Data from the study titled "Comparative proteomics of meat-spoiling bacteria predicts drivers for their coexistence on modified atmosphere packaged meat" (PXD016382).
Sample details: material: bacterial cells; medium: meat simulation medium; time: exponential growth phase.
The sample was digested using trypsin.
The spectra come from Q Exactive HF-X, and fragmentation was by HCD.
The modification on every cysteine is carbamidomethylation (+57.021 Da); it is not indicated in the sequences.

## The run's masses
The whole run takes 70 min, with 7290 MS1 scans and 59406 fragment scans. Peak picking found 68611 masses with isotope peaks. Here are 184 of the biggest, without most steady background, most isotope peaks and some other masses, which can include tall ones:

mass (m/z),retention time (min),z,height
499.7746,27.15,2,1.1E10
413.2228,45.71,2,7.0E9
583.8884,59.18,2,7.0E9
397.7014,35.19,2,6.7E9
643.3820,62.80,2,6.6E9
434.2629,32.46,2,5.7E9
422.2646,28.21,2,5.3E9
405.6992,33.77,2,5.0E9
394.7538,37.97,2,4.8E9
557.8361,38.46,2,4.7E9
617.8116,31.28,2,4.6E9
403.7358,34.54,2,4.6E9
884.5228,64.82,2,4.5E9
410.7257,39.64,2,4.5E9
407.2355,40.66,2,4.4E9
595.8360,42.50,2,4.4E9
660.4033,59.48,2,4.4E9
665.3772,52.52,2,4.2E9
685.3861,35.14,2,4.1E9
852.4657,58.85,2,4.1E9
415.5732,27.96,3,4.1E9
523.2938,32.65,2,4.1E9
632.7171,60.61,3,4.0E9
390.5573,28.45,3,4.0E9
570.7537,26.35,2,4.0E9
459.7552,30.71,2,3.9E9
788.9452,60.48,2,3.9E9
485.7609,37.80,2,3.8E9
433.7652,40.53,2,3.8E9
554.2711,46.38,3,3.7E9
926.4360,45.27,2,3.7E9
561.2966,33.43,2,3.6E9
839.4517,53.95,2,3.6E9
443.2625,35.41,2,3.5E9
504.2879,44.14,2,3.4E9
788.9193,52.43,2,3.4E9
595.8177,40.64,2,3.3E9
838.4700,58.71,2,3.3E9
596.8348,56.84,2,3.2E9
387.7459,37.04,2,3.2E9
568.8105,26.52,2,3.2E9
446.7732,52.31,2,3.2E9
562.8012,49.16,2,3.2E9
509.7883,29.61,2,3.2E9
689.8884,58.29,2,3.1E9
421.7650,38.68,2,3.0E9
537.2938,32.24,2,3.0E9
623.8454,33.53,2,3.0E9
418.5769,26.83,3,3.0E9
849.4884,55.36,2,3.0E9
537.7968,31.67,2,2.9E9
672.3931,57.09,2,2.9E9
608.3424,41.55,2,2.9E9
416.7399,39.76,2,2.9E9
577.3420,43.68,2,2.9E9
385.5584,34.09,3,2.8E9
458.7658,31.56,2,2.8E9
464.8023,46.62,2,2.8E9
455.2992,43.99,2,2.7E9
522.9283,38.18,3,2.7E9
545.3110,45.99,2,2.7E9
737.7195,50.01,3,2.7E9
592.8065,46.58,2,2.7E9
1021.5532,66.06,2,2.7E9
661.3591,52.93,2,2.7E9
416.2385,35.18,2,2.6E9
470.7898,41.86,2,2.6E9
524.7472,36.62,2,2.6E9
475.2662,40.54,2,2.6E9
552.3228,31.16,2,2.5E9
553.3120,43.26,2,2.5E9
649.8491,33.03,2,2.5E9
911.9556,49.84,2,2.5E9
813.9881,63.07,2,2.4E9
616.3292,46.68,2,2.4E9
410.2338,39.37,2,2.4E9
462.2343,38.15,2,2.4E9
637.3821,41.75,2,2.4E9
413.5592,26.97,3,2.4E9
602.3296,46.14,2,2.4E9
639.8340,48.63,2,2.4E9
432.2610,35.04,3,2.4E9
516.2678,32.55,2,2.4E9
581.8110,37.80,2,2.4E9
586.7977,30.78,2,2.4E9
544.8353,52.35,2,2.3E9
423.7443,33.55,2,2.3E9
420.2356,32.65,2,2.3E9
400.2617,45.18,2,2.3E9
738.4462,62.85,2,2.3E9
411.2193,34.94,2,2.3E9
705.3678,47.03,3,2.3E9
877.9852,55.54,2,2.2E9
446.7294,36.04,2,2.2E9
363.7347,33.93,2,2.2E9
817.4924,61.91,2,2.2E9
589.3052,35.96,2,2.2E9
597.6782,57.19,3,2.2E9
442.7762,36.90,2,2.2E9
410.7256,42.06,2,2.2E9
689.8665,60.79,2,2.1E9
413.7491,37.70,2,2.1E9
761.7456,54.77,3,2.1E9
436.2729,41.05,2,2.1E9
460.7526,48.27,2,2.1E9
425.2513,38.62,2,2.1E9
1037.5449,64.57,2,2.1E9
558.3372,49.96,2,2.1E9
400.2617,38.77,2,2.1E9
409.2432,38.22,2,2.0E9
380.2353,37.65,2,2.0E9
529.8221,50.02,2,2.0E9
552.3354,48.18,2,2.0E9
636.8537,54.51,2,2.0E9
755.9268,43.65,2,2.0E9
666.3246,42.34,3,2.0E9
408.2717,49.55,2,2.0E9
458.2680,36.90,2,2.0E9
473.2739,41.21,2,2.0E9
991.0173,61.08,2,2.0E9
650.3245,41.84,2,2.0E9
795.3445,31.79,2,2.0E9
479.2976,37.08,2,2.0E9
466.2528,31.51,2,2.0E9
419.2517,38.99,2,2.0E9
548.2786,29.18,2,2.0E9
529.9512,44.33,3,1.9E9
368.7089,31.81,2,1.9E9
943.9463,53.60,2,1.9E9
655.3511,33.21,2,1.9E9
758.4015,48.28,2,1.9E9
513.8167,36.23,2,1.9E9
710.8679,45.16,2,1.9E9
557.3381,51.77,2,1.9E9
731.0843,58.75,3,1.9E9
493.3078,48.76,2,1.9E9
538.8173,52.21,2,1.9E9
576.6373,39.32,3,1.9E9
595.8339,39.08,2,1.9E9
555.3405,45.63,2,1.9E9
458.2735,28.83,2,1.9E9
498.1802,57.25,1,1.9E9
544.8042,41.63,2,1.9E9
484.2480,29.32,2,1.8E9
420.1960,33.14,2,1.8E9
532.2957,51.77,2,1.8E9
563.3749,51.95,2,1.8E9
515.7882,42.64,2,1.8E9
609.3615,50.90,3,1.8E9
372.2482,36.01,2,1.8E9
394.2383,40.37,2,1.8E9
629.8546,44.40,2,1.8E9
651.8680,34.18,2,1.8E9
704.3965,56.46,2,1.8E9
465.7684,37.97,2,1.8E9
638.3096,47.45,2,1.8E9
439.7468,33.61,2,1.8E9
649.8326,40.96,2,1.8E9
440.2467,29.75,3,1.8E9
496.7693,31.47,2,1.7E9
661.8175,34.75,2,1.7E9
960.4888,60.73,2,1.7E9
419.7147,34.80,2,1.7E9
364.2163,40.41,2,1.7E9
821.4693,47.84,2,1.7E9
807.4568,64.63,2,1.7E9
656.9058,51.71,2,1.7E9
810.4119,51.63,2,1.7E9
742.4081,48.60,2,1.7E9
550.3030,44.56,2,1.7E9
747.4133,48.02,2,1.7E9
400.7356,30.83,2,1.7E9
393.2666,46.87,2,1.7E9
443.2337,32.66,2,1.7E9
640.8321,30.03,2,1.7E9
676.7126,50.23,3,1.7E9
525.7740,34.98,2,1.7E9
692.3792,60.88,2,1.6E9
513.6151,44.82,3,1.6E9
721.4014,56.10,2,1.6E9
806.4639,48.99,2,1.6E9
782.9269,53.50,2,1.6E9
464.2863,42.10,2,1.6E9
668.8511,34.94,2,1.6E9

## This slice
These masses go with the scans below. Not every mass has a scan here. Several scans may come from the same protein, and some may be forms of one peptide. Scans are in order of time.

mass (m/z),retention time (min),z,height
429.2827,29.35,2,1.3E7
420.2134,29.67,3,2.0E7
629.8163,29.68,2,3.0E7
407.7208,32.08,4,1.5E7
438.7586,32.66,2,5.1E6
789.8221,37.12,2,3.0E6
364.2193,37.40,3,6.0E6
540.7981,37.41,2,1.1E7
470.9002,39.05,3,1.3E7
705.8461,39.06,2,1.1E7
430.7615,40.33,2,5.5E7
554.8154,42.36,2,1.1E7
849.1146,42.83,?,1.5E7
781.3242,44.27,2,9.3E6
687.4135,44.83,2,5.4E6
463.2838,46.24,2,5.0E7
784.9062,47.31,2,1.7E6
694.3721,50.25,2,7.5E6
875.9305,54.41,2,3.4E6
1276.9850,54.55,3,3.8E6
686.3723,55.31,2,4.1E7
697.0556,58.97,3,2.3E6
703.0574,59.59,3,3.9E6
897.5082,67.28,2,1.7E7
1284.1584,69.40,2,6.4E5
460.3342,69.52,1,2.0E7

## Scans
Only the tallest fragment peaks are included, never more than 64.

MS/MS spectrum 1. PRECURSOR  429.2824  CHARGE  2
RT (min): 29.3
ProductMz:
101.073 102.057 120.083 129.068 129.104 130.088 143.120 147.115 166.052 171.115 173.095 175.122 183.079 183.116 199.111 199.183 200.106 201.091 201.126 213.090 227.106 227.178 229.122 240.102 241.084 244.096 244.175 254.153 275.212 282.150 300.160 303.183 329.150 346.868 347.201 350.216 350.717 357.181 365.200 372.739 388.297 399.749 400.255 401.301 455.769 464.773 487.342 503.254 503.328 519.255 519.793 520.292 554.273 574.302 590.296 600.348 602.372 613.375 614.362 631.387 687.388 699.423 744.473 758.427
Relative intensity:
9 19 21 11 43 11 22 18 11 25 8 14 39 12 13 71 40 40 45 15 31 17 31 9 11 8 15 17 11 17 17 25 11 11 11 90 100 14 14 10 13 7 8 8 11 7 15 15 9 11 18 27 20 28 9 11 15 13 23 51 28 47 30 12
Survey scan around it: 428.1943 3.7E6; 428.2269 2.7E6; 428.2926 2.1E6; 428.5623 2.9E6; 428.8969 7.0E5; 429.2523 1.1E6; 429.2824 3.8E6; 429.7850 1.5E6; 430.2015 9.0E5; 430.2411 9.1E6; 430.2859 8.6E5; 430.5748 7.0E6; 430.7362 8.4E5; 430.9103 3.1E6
Annotation:
a2	199.183
y5	631.387
y1-H2O	129.104
y6	744.473
y5-NH3	614.362
y1	147.115
b2	227.178
y5-H2O	613.375
y3	388.297
y1-NH3	130.088
y2	275.212
y6²⁺	372.739
immonium Q	101.073
y4	503.328
Peptide: LLQDIKK [99%]
Source protein: UvrABC system protein A (uvrA, A0A2X0SCH9)

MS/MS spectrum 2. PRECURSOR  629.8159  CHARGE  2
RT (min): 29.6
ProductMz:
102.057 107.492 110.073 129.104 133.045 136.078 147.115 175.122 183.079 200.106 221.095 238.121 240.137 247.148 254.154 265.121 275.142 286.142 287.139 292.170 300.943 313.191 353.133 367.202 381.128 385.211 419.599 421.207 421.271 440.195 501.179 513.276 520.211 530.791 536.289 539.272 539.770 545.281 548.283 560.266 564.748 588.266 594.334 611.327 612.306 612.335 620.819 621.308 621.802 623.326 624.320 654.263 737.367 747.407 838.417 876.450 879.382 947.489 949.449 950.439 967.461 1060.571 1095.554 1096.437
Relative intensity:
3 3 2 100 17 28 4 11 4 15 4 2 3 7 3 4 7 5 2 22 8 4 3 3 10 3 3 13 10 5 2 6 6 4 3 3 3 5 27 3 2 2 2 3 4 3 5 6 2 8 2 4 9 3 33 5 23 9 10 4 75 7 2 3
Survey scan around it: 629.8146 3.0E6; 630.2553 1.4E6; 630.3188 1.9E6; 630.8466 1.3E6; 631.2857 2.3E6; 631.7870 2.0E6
Annotation:
y8	967.461
y7	838.417
immonium Y	136.078
y9²⁺	548.283
b2	292.170
y1	175.122
y8-H2O	949.449
y6	737.367
y5	623.326
b2-NH3	275.142
internal FV	247.148
prec-NH3²⁺	621.308
y8-NH3	950.439
y9-NH3²⁺	539.770
y9-H2O²⁺	539.272
immonium E	102.057
y4	536.289
y9	1095.554
Peptide: YKETNSDFVR [99%]
Source protein: UvrABC system protein A (uvrA, A0A2X0SCH9)
Another precursor seems to contribute: AQIAEESDRLK [z=2] - y1 147.115, b2 200.106, b3 313.191, b5 513.276, y6 747.407, y7 876.450, y8 947.489

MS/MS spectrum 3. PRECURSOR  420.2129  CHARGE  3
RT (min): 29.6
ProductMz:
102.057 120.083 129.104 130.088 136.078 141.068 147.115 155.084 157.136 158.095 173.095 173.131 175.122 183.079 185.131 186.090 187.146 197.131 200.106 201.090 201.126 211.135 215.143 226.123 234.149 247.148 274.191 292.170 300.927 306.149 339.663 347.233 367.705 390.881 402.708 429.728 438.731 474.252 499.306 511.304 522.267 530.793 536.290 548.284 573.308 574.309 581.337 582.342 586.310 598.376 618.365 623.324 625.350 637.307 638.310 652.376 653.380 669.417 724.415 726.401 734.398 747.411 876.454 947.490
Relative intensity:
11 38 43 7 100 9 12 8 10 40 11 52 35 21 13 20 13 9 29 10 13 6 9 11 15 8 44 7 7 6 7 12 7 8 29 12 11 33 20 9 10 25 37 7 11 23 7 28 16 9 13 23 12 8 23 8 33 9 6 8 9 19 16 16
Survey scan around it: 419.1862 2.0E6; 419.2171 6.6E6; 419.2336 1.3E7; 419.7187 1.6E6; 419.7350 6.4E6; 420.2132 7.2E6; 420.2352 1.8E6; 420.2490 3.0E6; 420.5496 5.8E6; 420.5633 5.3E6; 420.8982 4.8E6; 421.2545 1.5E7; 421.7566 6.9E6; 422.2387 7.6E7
Same neutral mass as scan 2, in a different charge state and at about the same time. Recurring here: that scan's b2, y1, y4, y5 and y9²⁺.
Annotation:
immonium Y	136.078
y2	274.191
y1-NH3	158.095
immonium F	120.083
y4	536.290
y1	175.122
y5	623.324
immonium E	102.057
b4	522.267
b2	292.170
y9²⁺	548.284
y3²⁺	211.135
Peptide: YKETNSDFVR [99%]
Source protein: UvrABC system protein A (uvrA, A0A2X0SCH9)
Another precursor seems to contribute: AQIAEESDRLK [z=3] - y1 147.115, b2 200.106, y5 618.365, y6 747.411, y7 876.454, y8 947.490

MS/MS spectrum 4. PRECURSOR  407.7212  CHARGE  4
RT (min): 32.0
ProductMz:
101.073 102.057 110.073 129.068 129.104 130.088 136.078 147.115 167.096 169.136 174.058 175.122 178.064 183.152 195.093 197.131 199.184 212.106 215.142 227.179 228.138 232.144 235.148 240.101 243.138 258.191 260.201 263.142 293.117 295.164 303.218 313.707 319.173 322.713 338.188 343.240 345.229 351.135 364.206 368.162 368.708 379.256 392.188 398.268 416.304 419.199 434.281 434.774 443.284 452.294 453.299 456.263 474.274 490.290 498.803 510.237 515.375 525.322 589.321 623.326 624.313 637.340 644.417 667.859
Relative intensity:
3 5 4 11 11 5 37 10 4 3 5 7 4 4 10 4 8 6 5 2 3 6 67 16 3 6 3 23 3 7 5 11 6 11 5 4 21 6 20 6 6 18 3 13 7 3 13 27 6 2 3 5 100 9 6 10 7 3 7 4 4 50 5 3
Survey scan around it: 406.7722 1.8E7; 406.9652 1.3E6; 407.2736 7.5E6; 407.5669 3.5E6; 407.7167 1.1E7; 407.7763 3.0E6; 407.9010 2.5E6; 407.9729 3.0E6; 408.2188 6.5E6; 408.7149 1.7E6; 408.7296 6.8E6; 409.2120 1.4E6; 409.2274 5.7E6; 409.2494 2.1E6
Annotation:
a2	129.104
y1	147.115
y6-NH3²⁺	368.708
y1-NH3	130.088
immonium H	110.073
y2	260.201
y11²⁺	667.859
Peptide: VGHPICPNHNIEIK [60%]
Source protein: UvrABC system protein A (uvrA, A0A2X0SCH9), if the peptide is right

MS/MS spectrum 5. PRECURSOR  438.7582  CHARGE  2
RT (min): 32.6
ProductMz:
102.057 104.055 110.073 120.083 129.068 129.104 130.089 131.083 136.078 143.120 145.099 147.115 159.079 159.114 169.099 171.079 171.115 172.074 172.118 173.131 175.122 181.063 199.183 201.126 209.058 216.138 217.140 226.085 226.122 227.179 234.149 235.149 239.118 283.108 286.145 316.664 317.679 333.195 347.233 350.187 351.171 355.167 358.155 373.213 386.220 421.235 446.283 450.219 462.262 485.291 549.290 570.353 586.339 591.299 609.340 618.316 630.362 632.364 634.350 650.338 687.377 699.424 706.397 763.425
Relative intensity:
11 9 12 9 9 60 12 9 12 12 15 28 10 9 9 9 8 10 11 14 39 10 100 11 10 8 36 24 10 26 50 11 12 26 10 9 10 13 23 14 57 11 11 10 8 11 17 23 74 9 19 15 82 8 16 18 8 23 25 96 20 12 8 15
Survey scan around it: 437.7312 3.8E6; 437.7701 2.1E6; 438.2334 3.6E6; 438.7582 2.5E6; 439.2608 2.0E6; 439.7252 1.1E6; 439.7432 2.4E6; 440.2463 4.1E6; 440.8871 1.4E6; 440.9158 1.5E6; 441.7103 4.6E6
Annotation:
a2	199.183
y5	650.338
y5-CH4SO	586.339
y1	175.122
b2	227.179
y3	450.219
y4	549.290
y6	763.425
y6-CH4SO	699.424
y6-H2O²⁺	373.213
immonium M	104.055
y5-H2O²⁺	316.664
y4-CH4SO	485.291
y3-CH4SO	386.220
Peptide: LLTVM(ox)QR [99%]
Source protein: UvrABC system protein A (uvrA, A0A2X0SCH9)

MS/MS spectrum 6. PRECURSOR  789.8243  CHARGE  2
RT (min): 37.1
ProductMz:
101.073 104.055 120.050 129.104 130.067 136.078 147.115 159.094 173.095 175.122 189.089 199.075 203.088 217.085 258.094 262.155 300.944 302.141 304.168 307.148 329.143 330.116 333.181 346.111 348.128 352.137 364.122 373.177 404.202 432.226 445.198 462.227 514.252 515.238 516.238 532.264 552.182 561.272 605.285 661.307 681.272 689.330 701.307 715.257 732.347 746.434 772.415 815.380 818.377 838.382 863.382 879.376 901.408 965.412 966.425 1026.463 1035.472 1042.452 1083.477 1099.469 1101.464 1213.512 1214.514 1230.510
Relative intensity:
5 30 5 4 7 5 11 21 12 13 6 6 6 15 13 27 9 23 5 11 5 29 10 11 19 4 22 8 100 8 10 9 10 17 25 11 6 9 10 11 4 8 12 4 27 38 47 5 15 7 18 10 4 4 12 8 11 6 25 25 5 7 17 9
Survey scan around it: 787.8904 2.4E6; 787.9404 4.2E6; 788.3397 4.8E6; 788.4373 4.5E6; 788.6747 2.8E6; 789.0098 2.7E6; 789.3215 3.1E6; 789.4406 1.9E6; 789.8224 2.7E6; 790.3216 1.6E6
Annotation:
y3	404.202
immonium M	104.055
y6	732.347
y4-NH3 13C	516.238
y9	1083.477
b3	364.122
y7	863.382
y4-NH3	515.238
y10	1214.514
b2	217.085
y4	532.264
y2	307.148
y5	661.307
b3-H2O	346.111
y1	147.115
y4-H2O	514.252
y8	1026.463
a2	189.089
b5	552.182
b2-H2O	199.075
immonium Q	101.073
immonium Y	136.078
b6	715.257
internal MGY	352.137
y1-H2O	129.104
Peptide: DTM(ox)MGYMAEQPCK via the M+1 peak [55%]; DTMM(ox)GYMAEQPCK via the M+1 peak [40%]
Source protein: UvrABC system protein A (uvrA, A0A2X0SCH9)

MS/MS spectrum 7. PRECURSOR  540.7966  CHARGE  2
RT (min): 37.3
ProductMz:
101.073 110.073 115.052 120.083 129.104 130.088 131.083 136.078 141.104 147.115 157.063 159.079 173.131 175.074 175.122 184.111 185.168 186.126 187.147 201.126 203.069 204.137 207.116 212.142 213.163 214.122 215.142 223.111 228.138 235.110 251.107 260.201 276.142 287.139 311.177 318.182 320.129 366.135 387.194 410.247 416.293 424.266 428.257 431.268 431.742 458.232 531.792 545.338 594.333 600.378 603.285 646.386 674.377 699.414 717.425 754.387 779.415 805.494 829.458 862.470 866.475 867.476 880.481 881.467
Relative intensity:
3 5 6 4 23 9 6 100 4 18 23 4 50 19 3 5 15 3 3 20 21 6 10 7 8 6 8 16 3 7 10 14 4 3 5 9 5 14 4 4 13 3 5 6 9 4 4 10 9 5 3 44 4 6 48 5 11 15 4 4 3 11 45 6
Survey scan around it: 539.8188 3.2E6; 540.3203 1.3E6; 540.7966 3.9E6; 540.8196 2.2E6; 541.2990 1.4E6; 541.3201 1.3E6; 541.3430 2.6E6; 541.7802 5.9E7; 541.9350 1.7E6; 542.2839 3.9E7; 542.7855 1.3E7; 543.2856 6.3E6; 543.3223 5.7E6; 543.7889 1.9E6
Annotation:
immonium Y	136.078
a2	173.131
y1-H2O	129.104
b2	201.126
y1	147.115
y7	779.415
y3	318.182
y1-NH3	130.088
y5	594.333
y4	431.268
y2	204.137
prec-H2O²⁺	531.792
internal TGQ	287.139
immonium Q	101.073
y2-H2O	186.126
Peptide: SLTGQYLNGK [99%]
Source protein: UvrABC system protein A (uvrA, A0A2X0SCH9)

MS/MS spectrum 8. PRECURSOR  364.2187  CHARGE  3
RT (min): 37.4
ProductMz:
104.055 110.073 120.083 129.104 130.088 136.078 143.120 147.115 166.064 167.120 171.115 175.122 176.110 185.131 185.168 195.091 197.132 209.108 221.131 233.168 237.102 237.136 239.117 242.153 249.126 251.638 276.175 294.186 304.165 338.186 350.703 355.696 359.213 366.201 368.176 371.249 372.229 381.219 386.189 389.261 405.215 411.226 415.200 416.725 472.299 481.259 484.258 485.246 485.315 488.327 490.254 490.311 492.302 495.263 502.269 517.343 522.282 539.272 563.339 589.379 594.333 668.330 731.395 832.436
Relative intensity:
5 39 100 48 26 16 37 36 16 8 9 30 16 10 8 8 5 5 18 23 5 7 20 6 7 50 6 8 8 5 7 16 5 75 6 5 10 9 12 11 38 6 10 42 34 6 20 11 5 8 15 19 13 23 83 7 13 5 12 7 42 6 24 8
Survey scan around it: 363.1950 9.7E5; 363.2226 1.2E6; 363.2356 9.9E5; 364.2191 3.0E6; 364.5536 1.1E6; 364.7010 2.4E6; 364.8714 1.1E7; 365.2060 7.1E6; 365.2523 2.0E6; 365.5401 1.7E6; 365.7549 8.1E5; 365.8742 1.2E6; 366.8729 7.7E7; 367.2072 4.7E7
Annotation:
immonium F	120.083
y4	502.269
y4²⁺	251.638
y3	405.215
b4-H2O	472.299
y1	175.122
y4-H2O	484.258
b4	490.311
b3	389.261
y4-NH3	485.246
y2	304.165
b5	589.379
b2	276.175
b3-H2O	371.249
Peptide: KFITVPTER [99%]
Source protein: UvrABC system protein A (uvrA, A0A2X0SCH9)
Another precursor seems to contribute: LFTHVNSFK [z=3] - y1 147.115, y2 294.186, y3 381.219, y4 495.263, y5 594.333, y6 731.395

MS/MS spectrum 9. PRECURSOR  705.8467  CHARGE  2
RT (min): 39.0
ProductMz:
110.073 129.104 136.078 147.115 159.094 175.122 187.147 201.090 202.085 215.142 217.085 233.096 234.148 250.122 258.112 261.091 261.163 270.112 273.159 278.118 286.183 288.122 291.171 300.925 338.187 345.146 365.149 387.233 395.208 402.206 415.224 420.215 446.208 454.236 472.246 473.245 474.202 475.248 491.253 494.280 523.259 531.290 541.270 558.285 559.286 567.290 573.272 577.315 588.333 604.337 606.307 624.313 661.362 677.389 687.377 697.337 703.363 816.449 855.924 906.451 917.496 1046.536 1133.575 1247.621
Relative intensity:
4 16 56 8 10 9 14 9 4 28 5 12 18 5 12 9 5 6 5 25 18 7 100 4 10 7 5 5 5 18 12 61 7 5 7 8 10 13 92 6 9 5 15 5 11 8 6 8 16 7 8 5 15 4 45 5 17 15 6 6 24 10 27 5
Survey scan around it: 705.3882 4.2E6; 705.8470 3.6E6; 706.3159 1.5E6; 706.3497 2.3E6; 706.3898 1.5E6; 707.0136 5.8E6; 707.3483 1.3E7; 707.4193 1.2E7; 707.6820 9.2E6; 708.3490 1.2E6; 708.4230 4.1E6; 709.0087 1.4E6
Annotation:
immonium Y	136.078
y9	1133.575
b2	278.118
y7	917.496
y5	703.363
y4	588.333
y6	816.449
y3	475.248
y2	338.187
y8	1046.536
b2-NH3	261.091
y1	175.122
y9²⁺	567.290
prec-NH3²⁺	697.337
y10²⁺	624.313
a2	250.122
b3	365.149
y10	1247.621
y9-H2O²⁺	558.285
immonium H	110.073
Peptide: YNSETLDIHYR [99%]
Source protein: UvrABC system protein A (uvrA, A0A2X0SCH9)

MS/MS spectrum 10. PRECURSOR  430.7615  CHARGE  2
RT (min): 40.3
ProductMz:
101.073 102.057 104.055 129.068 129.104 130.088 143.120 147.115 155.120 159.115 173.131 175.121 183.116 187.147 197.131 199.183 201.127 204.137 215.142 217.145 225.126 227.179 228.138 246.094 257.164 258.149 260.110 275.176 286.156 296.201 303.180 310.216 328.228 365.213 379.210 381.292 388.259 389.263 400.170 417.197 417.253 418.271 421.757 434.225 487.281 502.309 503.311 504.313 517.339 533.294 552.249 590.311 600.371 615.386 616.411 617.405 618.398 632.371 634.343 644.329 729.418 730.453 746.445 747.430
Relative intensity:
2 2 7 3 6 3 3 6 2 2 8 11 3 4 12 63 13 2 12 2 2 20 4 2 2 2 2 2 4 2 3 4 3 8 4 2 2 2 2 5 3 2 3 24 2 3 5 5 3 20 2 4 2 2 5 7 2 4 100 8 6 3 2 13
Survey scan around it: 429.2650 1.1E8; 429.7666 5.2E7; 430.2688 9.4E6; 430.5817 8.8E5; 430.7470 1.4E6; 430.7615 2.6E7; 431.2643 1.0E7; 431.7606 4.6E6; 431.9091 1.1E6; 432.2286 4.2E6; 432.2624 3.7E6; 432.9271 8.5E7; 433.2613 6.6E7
Compared with scan 5, the neutral mass is about 15.99 Da lighter. The peaks in common include that scan's b2 and y1. Shifted by that mass: that scan's y3 to 434.225, y4 to 533.294, y5 to 634.343, y6 to 747.430.
Annotation:
y5	634.343
a2	199.183
y3	434.225
b2	227.179
y4	533.294
y6	747.430
internal TV	201.127
internal LT	215.142
internal LT-H2O	197.131
y1	175.121
internal TV-CO	173.131
y6-H2O²⁺	365.213
immonium M	104.055
y6-H2O	729.418
y3-NH3	417.197
y2-NH3	286.156
internal LT-CO	187.147
b3-H2O	310.216
y2	303.180
internal TV-H2O	183.116
b3	328.228
prec-H2O²⁺	421.757
internal MQ	260.110
immonium Q	101.073
Peptide: LLTVMQR [99%]
Source protein: UvrABC system protein A (uvrA, A0A2X0SCH9)
Another precursor seems to contribute: MNVVTLGK [z=2] - y1 147.115, y2 204.137, b2 246.094, y4 418.271, y5 517.339, y6 616.411, y7 730.453

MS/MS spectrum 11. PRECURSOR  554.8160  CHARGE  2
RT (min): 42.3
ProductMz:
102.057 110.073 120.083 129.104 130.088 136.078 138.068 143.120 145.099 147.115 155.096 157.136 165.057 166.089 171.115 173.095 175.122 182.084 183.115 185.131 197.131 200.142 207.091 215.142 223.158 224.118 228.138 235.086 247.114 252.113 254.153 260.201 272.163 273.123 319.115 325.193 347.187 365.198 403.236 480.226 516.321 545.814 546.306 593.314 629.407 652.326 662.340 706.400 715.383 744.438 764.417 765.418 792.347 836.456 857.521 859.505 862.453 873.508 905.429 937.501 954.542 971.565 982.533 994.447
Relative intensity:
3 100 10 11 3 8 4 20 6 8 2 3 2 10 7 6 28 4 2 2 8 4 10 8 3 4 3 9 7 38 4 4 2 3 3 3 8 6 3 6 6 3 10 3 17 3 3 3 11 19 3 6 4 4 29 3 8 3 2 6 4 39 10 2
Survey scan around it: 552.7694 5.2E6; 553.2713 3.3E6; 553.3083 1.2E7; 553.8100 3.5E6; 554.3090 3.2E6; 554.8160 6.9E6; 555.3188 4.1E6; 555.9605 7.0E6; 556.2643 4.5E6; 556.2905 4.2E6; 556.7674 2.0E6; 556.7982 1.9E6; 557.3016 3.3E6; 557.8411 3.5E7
Annotation:
immonium H	110.073
y8	971.565
b2	252.113
y7	857.521
y1	175.122
y6	744.438
y5	629.407
prec-NH3²⁺	546.306
b2-NH3	235.086
b3-H2O	347.187
y4	516.321
b4	480.226
b3	365.198
y8-NH3	954.542
internal NI-CO	200.142
a2	224.118
prec-H2O²⁺	545.814
internal NI	228.138
b5	593.314
y3	403.236
b6	706.400
y2-NH3	273.123
Peptide: HNIDIIIDR [99%]
Source protein: UvrABC system protein A (uvrA, A0A2X0SCH9)

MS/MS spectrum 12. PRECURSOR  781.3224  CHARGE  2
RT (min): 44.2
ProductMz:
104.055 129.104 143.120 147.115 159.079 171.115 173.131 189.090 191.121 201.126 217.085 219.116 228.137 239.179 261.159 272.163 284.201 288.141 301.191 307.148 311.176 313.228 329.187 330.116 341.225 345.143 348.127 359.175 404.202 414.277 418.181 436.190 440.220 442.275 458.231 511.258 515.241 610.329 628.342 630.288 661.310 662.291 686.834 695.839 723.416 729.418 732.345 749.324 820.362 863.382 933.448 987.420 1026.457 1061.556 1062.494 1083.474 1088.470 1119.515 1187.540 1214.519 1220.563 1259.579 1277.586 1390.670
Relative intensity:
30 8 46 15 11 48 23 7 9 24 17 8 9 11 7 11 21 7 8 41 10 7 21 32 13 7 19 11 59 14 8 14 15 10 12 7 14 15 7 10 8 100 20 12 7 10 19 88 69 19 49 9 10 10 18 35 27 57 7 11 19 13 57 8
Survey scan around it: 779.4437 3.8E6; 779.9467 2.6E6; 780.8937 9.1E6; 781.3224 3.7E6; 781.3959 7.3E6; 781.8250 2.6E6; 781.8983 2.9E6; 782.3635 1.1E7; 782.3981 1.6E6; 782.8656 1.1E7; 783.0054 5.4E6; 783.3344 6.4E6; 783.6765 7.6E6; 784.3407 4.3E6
Annotation:
y3	404.202
y2	307.148
y9	1083.474
b3-H2O	330.116
immonium M	104.055
y6	732.345
b3	348.127
y7	863.382
b2	217.085
y1	147.115
y10	1214.519
y8	1026.457
y1-H2O	129.104
y5	661.310
a2	189.090
Peptide: DTMMGYMAEQPCK [99%]
Source protein: UvrABC system protein A (uvrA, A0A2X0SCH9)

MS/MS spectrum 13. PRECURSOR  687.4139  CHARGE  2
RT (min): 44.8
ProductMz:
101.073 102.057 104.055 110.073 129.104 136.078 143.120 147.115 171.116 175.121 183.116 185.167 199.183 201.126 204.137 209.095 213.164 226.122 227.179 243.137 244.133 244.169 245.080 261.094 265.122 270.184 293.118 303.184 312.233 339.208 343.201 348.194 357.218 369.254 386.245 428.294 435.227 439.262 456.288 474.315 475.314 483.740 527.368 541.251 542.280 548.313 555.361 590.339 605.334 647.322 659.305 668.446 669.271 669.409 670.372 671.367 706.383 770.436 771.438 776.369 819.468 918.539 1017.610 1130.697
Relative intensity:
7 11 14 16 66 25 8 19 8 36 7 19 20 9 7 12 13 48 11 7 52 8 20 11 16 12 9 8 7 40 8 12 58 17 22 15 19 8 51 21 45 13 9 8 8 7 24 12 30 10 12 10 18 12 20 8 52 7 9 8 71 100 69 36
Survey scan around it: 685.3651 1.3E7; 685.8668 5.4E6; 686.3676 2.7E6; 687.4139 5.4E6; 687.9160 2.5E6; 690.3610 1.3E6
Annotation:
y10	918.539
y9	819.468
y11	1017.610
y1-H2O	129.104
b3	357.218
y8	706.383
b2	244.133
b4	456.288
b2-H2O	226.122
b3-H2O	339.208
y12	1130.697
y7	605.334
b5	555.361
internal LV-CO	185.167
y5	435.227
y1	147.115
a4	428.294
internal LV	213.164
y4	348.194
b6	668.446
internal LS	201.126
internal GL	171.116
internal GL-CO	143.120
b4-NH3	439.262
internal LVV	312.233
y6	548.313
internal LS-H2O	183.116
y2	204.137
Peptide: DKLVVITGLSGSGK [65%]; DKLVVLTGLSGSGK [35%]
Source protein: UvrABC system protein A (uvrA, A0A2X0SCH9)

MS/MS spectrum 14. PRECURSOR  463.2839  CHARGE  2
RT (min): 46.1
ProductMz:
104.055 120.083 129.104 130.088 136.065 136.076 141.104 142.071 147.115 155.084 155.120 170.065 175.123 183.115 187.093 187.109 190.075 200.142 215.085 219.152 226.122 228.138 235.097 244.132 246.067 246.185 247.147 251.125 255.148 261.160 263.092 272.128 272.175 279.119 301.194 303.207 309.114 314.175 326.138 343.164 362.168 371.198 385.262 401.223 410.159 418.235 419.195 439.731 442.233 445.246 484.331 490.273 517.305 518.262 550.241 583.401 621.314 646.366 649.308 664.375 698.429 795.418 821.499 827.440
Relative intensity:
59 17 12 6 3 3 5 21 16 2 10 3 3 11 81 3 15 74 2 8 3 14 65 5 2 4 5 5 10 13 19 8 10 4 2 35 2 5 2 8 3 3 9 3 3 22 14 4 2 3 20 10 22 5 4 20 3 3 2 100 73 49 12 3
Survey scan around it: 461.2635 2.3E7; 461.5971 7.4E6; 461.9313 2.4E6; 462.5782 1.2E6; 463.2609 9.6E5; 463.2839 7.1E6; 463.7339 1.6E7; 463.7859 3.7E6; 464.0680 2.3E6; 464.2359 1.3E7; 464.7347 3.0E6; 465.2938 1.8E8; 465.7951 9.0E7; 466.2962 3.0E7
Annotation:
a2	200.142
y6	698.429
y5	583.401
y4	484.331
b2	228.138
y2	272.175
y2-NH3	255.148
y3	385.262
b3	343.164
internal DVV	314.175
y1	175.123
b3-NH3	326.138
b4	442.233
Peptide: NIDVVIPR [99%]
Source protein: UvrABC system protein A (uvrA, A0A2X0SCH9)
Another precursor seems to contribute: MMFVDGVK [z=2] - y1 147.115, y2 246.185, b2 263.092, y3 303.207, b3 410.159, y4 418.235, y5 517.305, y6 664.375, y7 795.418

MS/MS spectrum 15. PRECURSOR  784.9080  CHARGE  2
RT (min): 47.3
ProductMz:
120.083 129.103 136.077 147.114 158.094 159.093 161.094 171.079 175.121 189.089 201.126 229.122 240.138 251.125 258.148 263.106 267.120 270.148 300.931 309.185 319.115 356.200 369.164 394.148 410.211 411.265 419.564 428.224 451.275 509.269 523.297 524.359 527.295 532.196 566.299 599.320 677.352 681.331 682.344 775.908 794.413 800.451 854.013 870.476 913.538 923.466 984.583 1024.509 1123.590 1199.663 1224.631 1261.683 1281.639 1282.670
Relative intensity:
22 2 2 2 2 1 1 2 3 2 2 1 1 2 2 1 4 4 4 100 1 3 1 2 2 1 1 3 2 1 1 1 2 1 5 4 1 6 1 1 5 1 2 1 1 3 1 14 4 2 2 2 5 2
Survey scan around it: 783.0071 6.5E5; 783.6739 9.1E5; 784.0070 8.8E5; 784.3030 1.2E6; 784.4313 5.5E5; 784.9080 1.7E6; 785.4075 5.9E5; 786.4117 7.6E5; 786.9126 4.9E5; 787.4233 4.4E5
Annotation:
y8	1024.509
y5	681.331
y11	1281.639
y4	566.299
y6	794.413
y9	1123.590
b3-H2O	270.148
y1	175.121
b5-H2O	428.224
y7	923.466
b2	189.089
y1-NH3	158.094
y3	451.275
internal TVG	258.148
immonium Y	136.077
y10	1224.631
b6-H2O	527.295
b2-H2O	171.079
y12-NH3²⁺	682.344
internal TVG-H2O	240.138
a2	161.094
prec-H2O²⁺	775.908
b9-H2O	870.476
Peptide: STVGTVTEIN(deam)DYLR [99%]
Source protein: UvrABC system protein A (uvrA, A0A2X0SCH9)

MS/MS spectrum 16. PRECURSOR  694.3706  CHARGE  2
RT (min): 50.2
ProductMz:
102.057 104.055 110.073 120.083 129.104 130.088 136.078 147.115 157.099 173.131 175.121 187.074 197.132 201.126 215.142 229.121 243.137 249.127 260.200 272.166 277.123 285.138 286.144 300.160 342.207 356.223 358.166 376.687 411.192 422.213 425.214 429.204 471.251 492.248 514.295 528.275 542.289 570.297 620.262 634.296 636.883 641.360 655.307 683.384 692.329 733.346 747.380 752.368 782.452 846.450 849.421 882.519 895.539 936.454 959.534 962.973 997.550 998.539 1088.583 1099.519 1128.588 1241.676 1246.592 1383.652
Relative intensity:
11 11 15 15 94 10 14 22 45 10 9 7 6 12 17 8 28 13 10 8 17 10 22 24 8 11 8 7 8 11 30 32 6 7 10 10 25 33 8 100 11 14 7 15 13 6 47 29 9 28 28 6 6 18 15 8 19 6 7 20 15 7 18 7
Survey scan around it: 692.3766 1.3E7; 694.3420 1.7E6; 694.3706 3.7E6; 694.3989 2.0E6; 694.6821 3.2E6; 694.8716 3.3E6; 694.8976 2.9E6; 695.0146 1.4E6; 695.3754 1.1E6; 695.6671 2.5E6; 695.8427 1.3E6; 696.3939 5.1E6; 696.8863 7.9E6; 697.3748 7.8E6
Annotation:
y5	634.296
y1-H2O	129.104
y6	747.380
y5-CH4SO	570.297
b4	429.204
y7	846.450
b5	542.289
b3	300.160
y1	147.115
y6-CH4SO	683.384
y8	959.534
b6	641.360
immonium E	102.057
internal IEL	356.223
immonium M	104.055
y3	422.213
y1-NH3	130.088
a5	514.295
y7-CH4SO	782.452
b4-H2O	411.192
internal ELV	342.207
internal DIE	358.166
a3	272.166
b2	187.074
y9	1088.583
y8-CH4SO	895.539
internal DIEL	471.251
Peptide: ADIELVIPDM(ox)QK [99%]
Source protein: UvrABC system protein A (uvrA, A0A2X0SCH9)

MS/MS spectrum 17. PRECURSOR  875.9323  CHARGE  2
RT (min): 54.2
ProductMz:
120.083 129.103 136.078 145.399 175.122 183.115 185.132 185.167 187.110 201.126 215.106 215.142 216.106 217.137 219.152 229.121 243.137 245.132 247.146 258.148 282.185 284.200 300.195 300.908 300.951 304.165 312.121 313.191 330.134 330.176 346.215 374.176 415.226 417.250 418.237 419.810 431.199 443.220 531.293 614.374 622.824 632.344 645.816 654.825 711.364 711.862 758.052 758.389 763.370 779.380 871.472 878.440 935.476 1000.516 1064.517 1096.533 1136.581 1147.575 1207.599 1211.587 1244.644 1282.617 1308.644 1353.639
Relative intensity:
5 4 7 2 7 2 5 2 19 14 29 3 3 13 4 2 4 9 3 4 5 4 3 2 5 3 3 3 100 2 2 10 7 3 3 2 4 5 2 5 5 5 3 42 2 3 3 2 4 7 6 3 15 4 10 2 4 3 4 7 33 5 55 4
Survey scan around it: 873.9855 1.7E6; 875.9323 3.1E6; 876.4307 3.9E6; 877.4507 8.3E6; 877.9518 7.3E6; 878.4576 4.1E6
Annotation:
b3	330.134
y11	1308.644
y11²⁺	654.825
y11-CH4SO	1244.644
b2	215.106
a2	187.110
y8	935.476
internal DI-CO	201.126
internal PF-CO	217.137
y9	1064.517
internal PFE	374.176
internal PF	245.132
y6	779.380
y10	1211.587
a4	415.226
y1	175.122
y8-CH4SO	871.472
immonium F	120.083
y11-CH4SO²⁺	622.824
b4	443.220
y5	632.344
y9-CH4SO	1000.516
internal IE	243.137
internal PFEG	431.199
y3	417.250
y7	878.440
y2	304.165
y11-H2O²⁺	645.816
b3-H2O	312.121
y12²⁺ 13C	711.862
internal IE-CO	215.142
y4	531.293
y12²⁺	711.364
internal DI	229.121
Peptide: DVDIPFEGVM(ox)TNIER [99%]
Source protein: UvrABC system protein A (uvrA, A0A2X0SCH9)

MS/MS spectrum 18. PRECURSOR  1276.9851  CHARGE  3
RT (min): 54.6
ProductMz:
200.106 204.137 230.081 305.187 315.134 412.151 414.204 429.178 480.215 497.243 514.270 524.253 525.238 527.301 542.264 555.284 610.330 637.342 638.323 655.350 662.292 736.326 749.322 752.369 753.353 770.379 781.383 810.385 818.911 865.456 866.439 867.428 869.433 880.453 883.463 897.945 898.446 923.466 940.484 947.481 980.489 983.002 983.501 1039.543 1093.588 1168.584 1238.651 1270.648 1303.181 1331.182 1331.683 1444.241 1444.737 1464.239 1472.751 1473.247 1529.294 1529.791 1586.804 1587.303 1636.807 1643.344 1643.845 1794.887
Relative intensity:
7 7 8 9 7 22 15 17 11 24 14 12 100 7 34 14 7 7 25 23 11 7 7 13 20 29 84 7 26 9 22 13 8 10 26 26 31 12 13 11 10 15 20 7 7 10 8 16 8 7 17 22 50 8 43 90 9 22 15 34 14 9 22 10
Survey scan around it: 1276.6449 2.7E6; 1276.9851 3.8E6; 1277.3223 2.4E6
Annotation:
b5-NH3	525.238
y30²⁺ 13C	1473.247
y7	781.383
y29²⁺ 13C	1444.737
y30²⁺	1472.751
y32²⁺ 13C	1587.303
b5	542.264
y16²⁺ 13C	898.446
b7	770.379
y16²⁺	897.945
b8	883.463
y14²⁺	818.911
b6-NH3	638.323
b6	655.350
b8-NH3	866.439
y33²⁺ 13C	1643.845
y31²⁺ 13C	1529.791
y29²⁺	1444.241
b4-NH3	412.151
y18²⁺ 13C	983.501
b7-NH3	753.353
y27²⁺ 13C	1331.683
b4	429.178
prec-NH3³⁺	1270.648
y32²⁺	1586.804
y18²⁺	983.002
internal ADNI	414.204
a5	514.270
y5	555.284
y14	1636.807
b9	940.484
b7-H2O	752.369
b5-H2O	524.253
b9-NH3	923.466
y17²⁺	947.481
y8	880.453
y16	1794.887
y10	1168.584
y3	305.187
y31²⁺	1529.294
b8-H2O	865.456
y33²⁺	1643.344
y24²⁺	1238.651
y15²⁺	869.433
internal DN	230.081
y30-NH3²⁺	1464.239
b3	315.134
y27²⁺	1331.182
y19²⁺	1039.543
b6-H2O	637.342
y2	204.137
b2	200.106
Peptide: QADNIIDLGPEGGAGGGQVIAVGTPEEICKVPESYTGK via the M+2 peak [99%]
Source protein: UvrABC system protein A (uvrA, A0A2X0SCH9)

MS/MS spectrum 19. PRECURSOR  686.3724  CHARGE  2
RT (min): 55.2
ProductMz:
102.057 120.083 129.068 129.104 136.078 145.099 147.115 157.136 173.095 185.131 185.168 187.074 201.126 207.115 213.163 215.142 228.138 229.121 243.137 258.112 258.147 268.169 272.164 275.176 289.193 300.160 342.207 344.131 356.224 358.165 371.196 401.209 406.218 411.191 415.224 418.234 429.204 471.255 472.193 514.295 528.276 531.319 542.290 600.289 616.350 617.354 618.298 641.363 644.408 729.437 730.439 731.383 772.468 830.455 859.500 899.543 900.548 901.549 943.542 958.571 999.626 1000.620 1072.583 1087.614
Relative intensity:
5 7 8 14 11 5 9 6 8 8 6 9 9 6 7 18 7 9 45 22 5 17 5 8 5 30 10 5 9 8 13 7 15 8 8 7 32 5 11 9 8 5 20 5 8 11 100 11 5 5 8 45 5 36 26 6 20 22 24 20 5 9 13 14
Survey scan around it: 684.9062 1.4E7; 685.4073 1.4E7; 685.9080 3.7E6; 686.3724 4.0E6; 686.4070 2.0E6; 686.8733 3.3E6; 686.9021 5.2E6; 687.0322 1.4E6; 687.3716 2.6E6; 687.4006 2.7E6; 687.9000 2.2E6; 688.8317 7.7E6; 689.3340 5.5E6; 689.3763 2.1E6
Compared with scan 16, the neutral mass is about 16.00 Da lighter. The peaks in common include that scan's b2, b3, b4, b5, b6 and y1. Moved by the same mass: scan 16's y3 to 406.218, y5 to 618.298, y6 to 731.383, y7 to 830.455, y8 to 943.542.
Annotation:
y5	618.298
y6	731.383
internal IE	243.137
y7	830.455
b4	429.204
b3	300.160
y8	943.542
b5	542.290
internal IE-CO	215.142
y3	406.218
y1-H2O	129.104
y9	1072.583
internal PDMQ	472.193
b6	641.363
internal ELV	342.207
internal IEL	356.224
b2	187.074
internal DI-CO	201.126
y1	147.115
a5	514.295
internal DI	229.121
internal DIE	358.165
y2	275.176
b4-H2O	411.191
a4	401.209
internal LV	213.163
internal LV-CO	185.168
y2-NH3	258.147
internal DIEL	471.255
y5-H2O	600.289
a3	272.164
internal PDM	344.131
immonium E	102.057
Peptide: ADIELVIPDMQK [99%]
Source protein: UvrABC system protein A (uvrA, A0A2X0SCH9)
Another precursor seems to contribute: AGELVGLIGLNGAGK [z=2] - b2 129.068, b3 258.112, b4 371.196, y7 616.350, y8 729.437, y10 899.543

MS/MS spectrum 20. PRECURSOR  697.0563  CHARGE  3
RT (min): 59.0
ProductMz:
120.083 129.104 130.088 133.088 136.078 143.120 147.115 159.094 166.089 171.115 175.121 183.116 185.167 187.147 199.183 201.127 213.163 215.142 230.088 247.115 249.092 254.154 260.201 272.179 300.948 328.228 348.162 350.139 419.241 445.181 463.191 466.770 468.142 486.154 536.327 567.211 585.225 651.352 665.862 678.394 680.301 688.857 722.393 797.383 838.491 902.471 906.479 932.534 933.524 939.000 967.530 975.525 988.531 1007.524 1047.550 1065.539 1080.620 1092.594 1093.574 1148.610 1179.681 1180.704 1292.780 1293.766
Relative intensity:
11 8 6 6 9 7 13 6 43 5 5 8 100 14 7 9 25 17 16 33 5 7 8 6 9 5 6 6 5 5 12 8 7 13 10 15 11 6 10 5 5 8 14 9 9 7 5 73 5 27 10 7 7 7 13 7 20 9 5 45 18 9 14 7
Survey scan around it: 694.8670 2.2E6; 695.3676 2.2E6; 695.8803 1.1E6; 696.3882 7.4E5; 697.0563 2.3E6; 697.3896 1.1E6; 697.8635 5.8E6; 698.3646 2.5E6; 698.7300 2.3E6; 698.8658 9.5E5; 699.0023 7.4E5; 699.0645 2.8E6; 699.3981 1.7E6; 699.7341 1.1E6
Annotation:
a2	185.167
y17²⁺	939.000
b2	213.163
y9	1080.620
y10	1179.681
y11	1292.780
y1	147.115
y8	967.530
y7	838.491
b8	797.383
y1-H2O	129.104
y2	260.201
y18²⁺	988.531
y1-NH3	130.088
b7-H2O	680.301
b17-H2O²⁺	906.479
Peptide: LVDN(-nh3)GDTVLVIEHNLDVIK [70%]
Source protein: UvrABC system protein A (uvrA, A0A2X0SCH9), if the peptide is right

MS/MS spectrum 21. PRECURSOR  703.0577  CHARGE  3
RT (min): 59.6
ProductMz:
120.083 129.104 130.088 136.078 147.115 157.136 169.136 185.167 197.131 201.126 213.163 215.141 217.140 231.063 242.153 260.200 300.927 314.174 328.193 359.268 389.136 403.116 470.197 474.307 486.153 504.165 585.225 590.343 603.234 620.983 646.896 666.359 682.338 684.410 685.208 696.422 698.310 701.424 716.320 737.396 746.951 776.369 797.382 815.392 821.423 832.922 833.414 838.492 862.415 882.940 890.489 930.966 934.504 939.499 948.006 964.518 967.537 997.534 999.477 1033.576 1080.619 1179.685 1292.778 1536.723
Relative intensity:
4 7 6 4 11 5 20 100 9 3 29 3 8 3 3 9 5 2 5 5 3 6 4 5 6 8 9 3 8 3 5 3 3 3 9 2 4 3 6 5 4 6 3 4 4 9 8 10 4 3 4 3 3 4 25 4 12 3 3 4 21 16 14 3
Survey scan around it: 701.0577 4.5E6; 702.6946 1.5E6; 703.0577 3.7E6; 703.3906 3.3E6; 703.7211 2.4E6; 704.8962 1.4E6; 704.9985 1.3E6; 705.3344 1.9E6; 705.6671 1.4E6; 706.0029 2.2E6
Annotation:
a2	185.167
b2	213.163
y17²⁺	948.006
y9	1080.619
y10	1179.685
y11	1292.778
y8	967.537
y1	147.115
y7	838.492
y2	260.200
y1-H2O	129.104
b7	716.320
y1-NH3	130.088
internal DN(deam)GD	403.116
y4	474.307
y11²⁺	646.896
y3	359.268
b3	328.193
b7-H2O	698.310
y16²⁺	890.489
y13²⁺	746.951
b8	815.392
y17-NH3²⁺	939.499
y6	701.424
y18²⁺	997.534
b8-H2O	797.382
internal TV	201.126
internal N(deam)GDT	389.136
y6-NH3	684.410
internal DN(deam)	231.063
y10²⁺	590.343
y12²⁺	696.422
Peptide: LVDN(deam)GDTVLVIEHNLDVIK [95%]
Source protein: UvrABC system protein A (uvrA, A0A2X0SCH9)

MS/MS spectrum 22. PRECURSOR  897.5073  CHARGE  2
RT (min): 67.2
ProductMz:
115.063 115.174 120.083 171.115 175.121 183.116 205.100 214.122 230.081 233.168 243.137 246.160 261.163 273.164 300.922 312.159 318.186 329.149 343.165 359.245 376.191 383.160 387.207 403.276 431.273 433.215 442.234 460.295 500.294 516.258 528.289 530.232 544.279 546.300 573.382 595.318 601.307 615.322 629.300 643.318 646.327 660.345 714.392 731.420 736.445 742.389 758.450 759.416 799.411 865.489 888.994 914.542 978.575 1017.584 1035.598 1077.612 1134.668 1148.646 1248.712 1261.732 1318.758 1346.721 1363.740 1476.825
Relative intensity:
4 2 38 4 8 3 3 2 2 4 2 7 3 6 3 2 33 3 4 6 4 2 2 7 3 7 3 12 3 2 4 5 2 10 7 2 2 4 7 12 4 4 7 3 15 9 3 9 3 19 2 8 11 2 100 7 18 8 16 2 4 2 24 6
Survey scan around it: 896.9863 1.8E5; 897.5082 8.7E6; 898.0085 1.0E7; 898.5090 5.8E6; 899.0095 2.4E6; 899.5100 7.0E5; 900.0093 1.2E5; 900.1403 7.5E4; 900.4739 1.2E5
Annotation:
y9	1035.598
immonium F	120.083
b3	318.186
y12	1363.740
y7	865.489
y10	1134.668
y11	1248.712
y6	736.445
y4	460.295
b6-NH3	643.318
y8	978.575
b5	546.300
b7-NH3	742.389
b7	759.416
y1	175.121
y2	246.160
internal GFLD	433.215
y5	573.382
a4	403.276
y3	359.245
y13	1476.825
internal LDN	343.165
b2	171.115
internal FLD	376.191
b5-H2O	528.289
internal FL-CO	233.168
b6	660.345
internal GF	205.100
b4	431.273
b8-NH3	799.411
a7	731.420
internal DNV	329.149
internal LDNV	442.234
internal FL	261.163
prec-NH3²⁺	888.994
internal DN	230.081
y12-NH3	1346.721
y9-H2O	1017.584
internal NV	214.122
Peptide: LGFLDNVGLEYLTLAR [99%]
Source protein: UvrABC system protein A (uvrA, A0A2X0SCH9)
Another precursor seems to contribute: ELSFGLAYGVVIEELR [z=2] - b2 243.137, y6 758.450, y8 914.542, y9 1077.612, y10 1148.646, y11 1261.732, y12 1318.758

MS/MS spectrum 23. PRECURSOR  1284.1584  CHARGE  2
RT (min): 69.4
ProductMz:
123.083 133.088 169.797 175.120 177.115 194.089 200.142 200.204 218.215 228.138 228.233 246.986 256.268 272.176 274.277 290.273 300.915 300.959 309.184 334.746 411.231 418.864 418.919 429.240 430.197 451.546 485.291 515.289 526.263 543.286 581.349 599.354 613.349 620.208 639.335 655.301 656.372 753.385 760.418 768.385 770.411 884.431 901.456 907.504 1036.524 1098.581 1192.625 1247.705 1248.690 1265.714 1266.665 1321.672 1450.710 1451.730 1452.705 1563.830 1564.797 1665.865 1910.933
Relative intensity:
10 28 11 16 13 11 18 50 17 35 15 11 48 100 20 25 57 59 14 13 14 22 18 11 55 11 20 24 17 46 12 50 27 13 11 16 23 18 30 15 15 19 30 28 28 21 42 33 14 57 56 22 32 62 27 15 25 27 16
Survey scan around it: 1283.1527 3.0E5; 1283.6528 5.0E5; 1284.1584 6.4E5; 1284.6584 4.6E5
Annotation:
y2	272.176
b4	430.197
b5	543.286
y10	1192.625
b2	228.138
y12	1450.710
y6	760.418
b8	901.456
y8	1036.524
y7	907.504
y5	613.349
a5	515.289
b6	656.372
y11	1321.672
b10-NH3	1098.581
y4	485.291
b8-NH3	884.431
b7-NH3	753.385
a2	200.142
b5-NH3	526.263
y1	175.120
b7	770.411
b6-NH3	639.335
internal ISDI	429.240
Peptide: NISDILNMTIEEGVEFFQNVPR via the M+2 peak [99%]
Source protein: UvrABC system protein A (uvrA, A0A2X0SCH9)

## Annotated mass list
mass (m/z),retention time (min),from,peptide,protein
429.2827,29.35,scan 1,LLQDIKK,uvrA
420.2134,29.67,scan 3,YKETNSDFVR,uvrA
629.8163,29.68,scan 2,YKETNSDFVR,uvrA
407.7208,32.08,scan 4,VGHPICPNHNIEIK (uncertain),"uvrA, if the peptide is right"
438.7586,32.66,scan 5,LLTVM(ox)QR,uvrA
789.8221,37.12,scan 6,DTM(ox)MGYMAEQPCK via the M+1 peak (site uncertain),uvrA
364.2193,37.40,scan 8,KFITVPTER,uvrA
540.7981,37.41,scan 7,SLTGQYLNGK,uvrA
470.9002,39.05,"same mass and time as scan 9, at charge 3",YNSETLDIHYR,uvrA
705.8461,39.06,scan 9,YNSETLDIHYR,uvrA
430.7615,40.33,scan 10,LLTVMQR,uvrA
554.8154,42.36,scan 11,HNIDIIIDR,uvrA
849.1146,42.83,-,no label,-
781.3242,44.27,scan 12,DTMMGYMAEQPCK,uvrA
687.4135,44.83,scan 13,DKLVVITGLSGSGK (I or L uncertain),uvrA
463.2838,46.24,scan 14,NIDVVIPR,uvrA
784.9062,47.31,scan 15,STVGTVTEIN(deam)DYLR,uvrA
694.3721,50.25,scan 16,ADIELVIPDM(ox)QK,uvrA
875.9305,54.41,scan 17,DVDIPFEGVM(ox)TNIER,uvrA
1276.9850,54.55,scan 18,QADNIIDLGPEGGAGGGQVIAVGTPEEICKVPESYTGK via the M+2 peak,uvrA
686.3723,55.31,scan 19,ADIELVIPDMQK,uvrA
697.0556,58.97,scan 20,LVDN(-nh3)GDTVLVIEHNLDVIK (uncertain),"uvrA, if the peptide is right"
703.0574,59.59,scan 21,LVDN(deam)GDTVLVIEHNLDVIK,uvrA
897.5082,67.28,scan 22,LGFLDNVGLEYLTLAR,uvrA
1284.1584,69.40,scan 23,NISDILNMTIEEGVEFFQNVPR via the M+2 peak,uvrA
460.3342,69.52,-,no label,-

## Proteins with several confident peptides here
- Scans 1, 2, 3, 5, 6, 7, 8, 9, 10, 11, 12, 13, 14, 15, 16, 17, 18, 19, 21, 22 and 23: 17 peptides of UvrABC system protein A (uvrA, A0A2X0SCH9). These scans cover residues 19-40, 99-112, 168-174, 201-209, 289-300, 370-384, 386-408, 468-483, 587-605, 770-780, 783-804 and 870-933 of its 956 residues. Scans 4 and 20 may belong here too.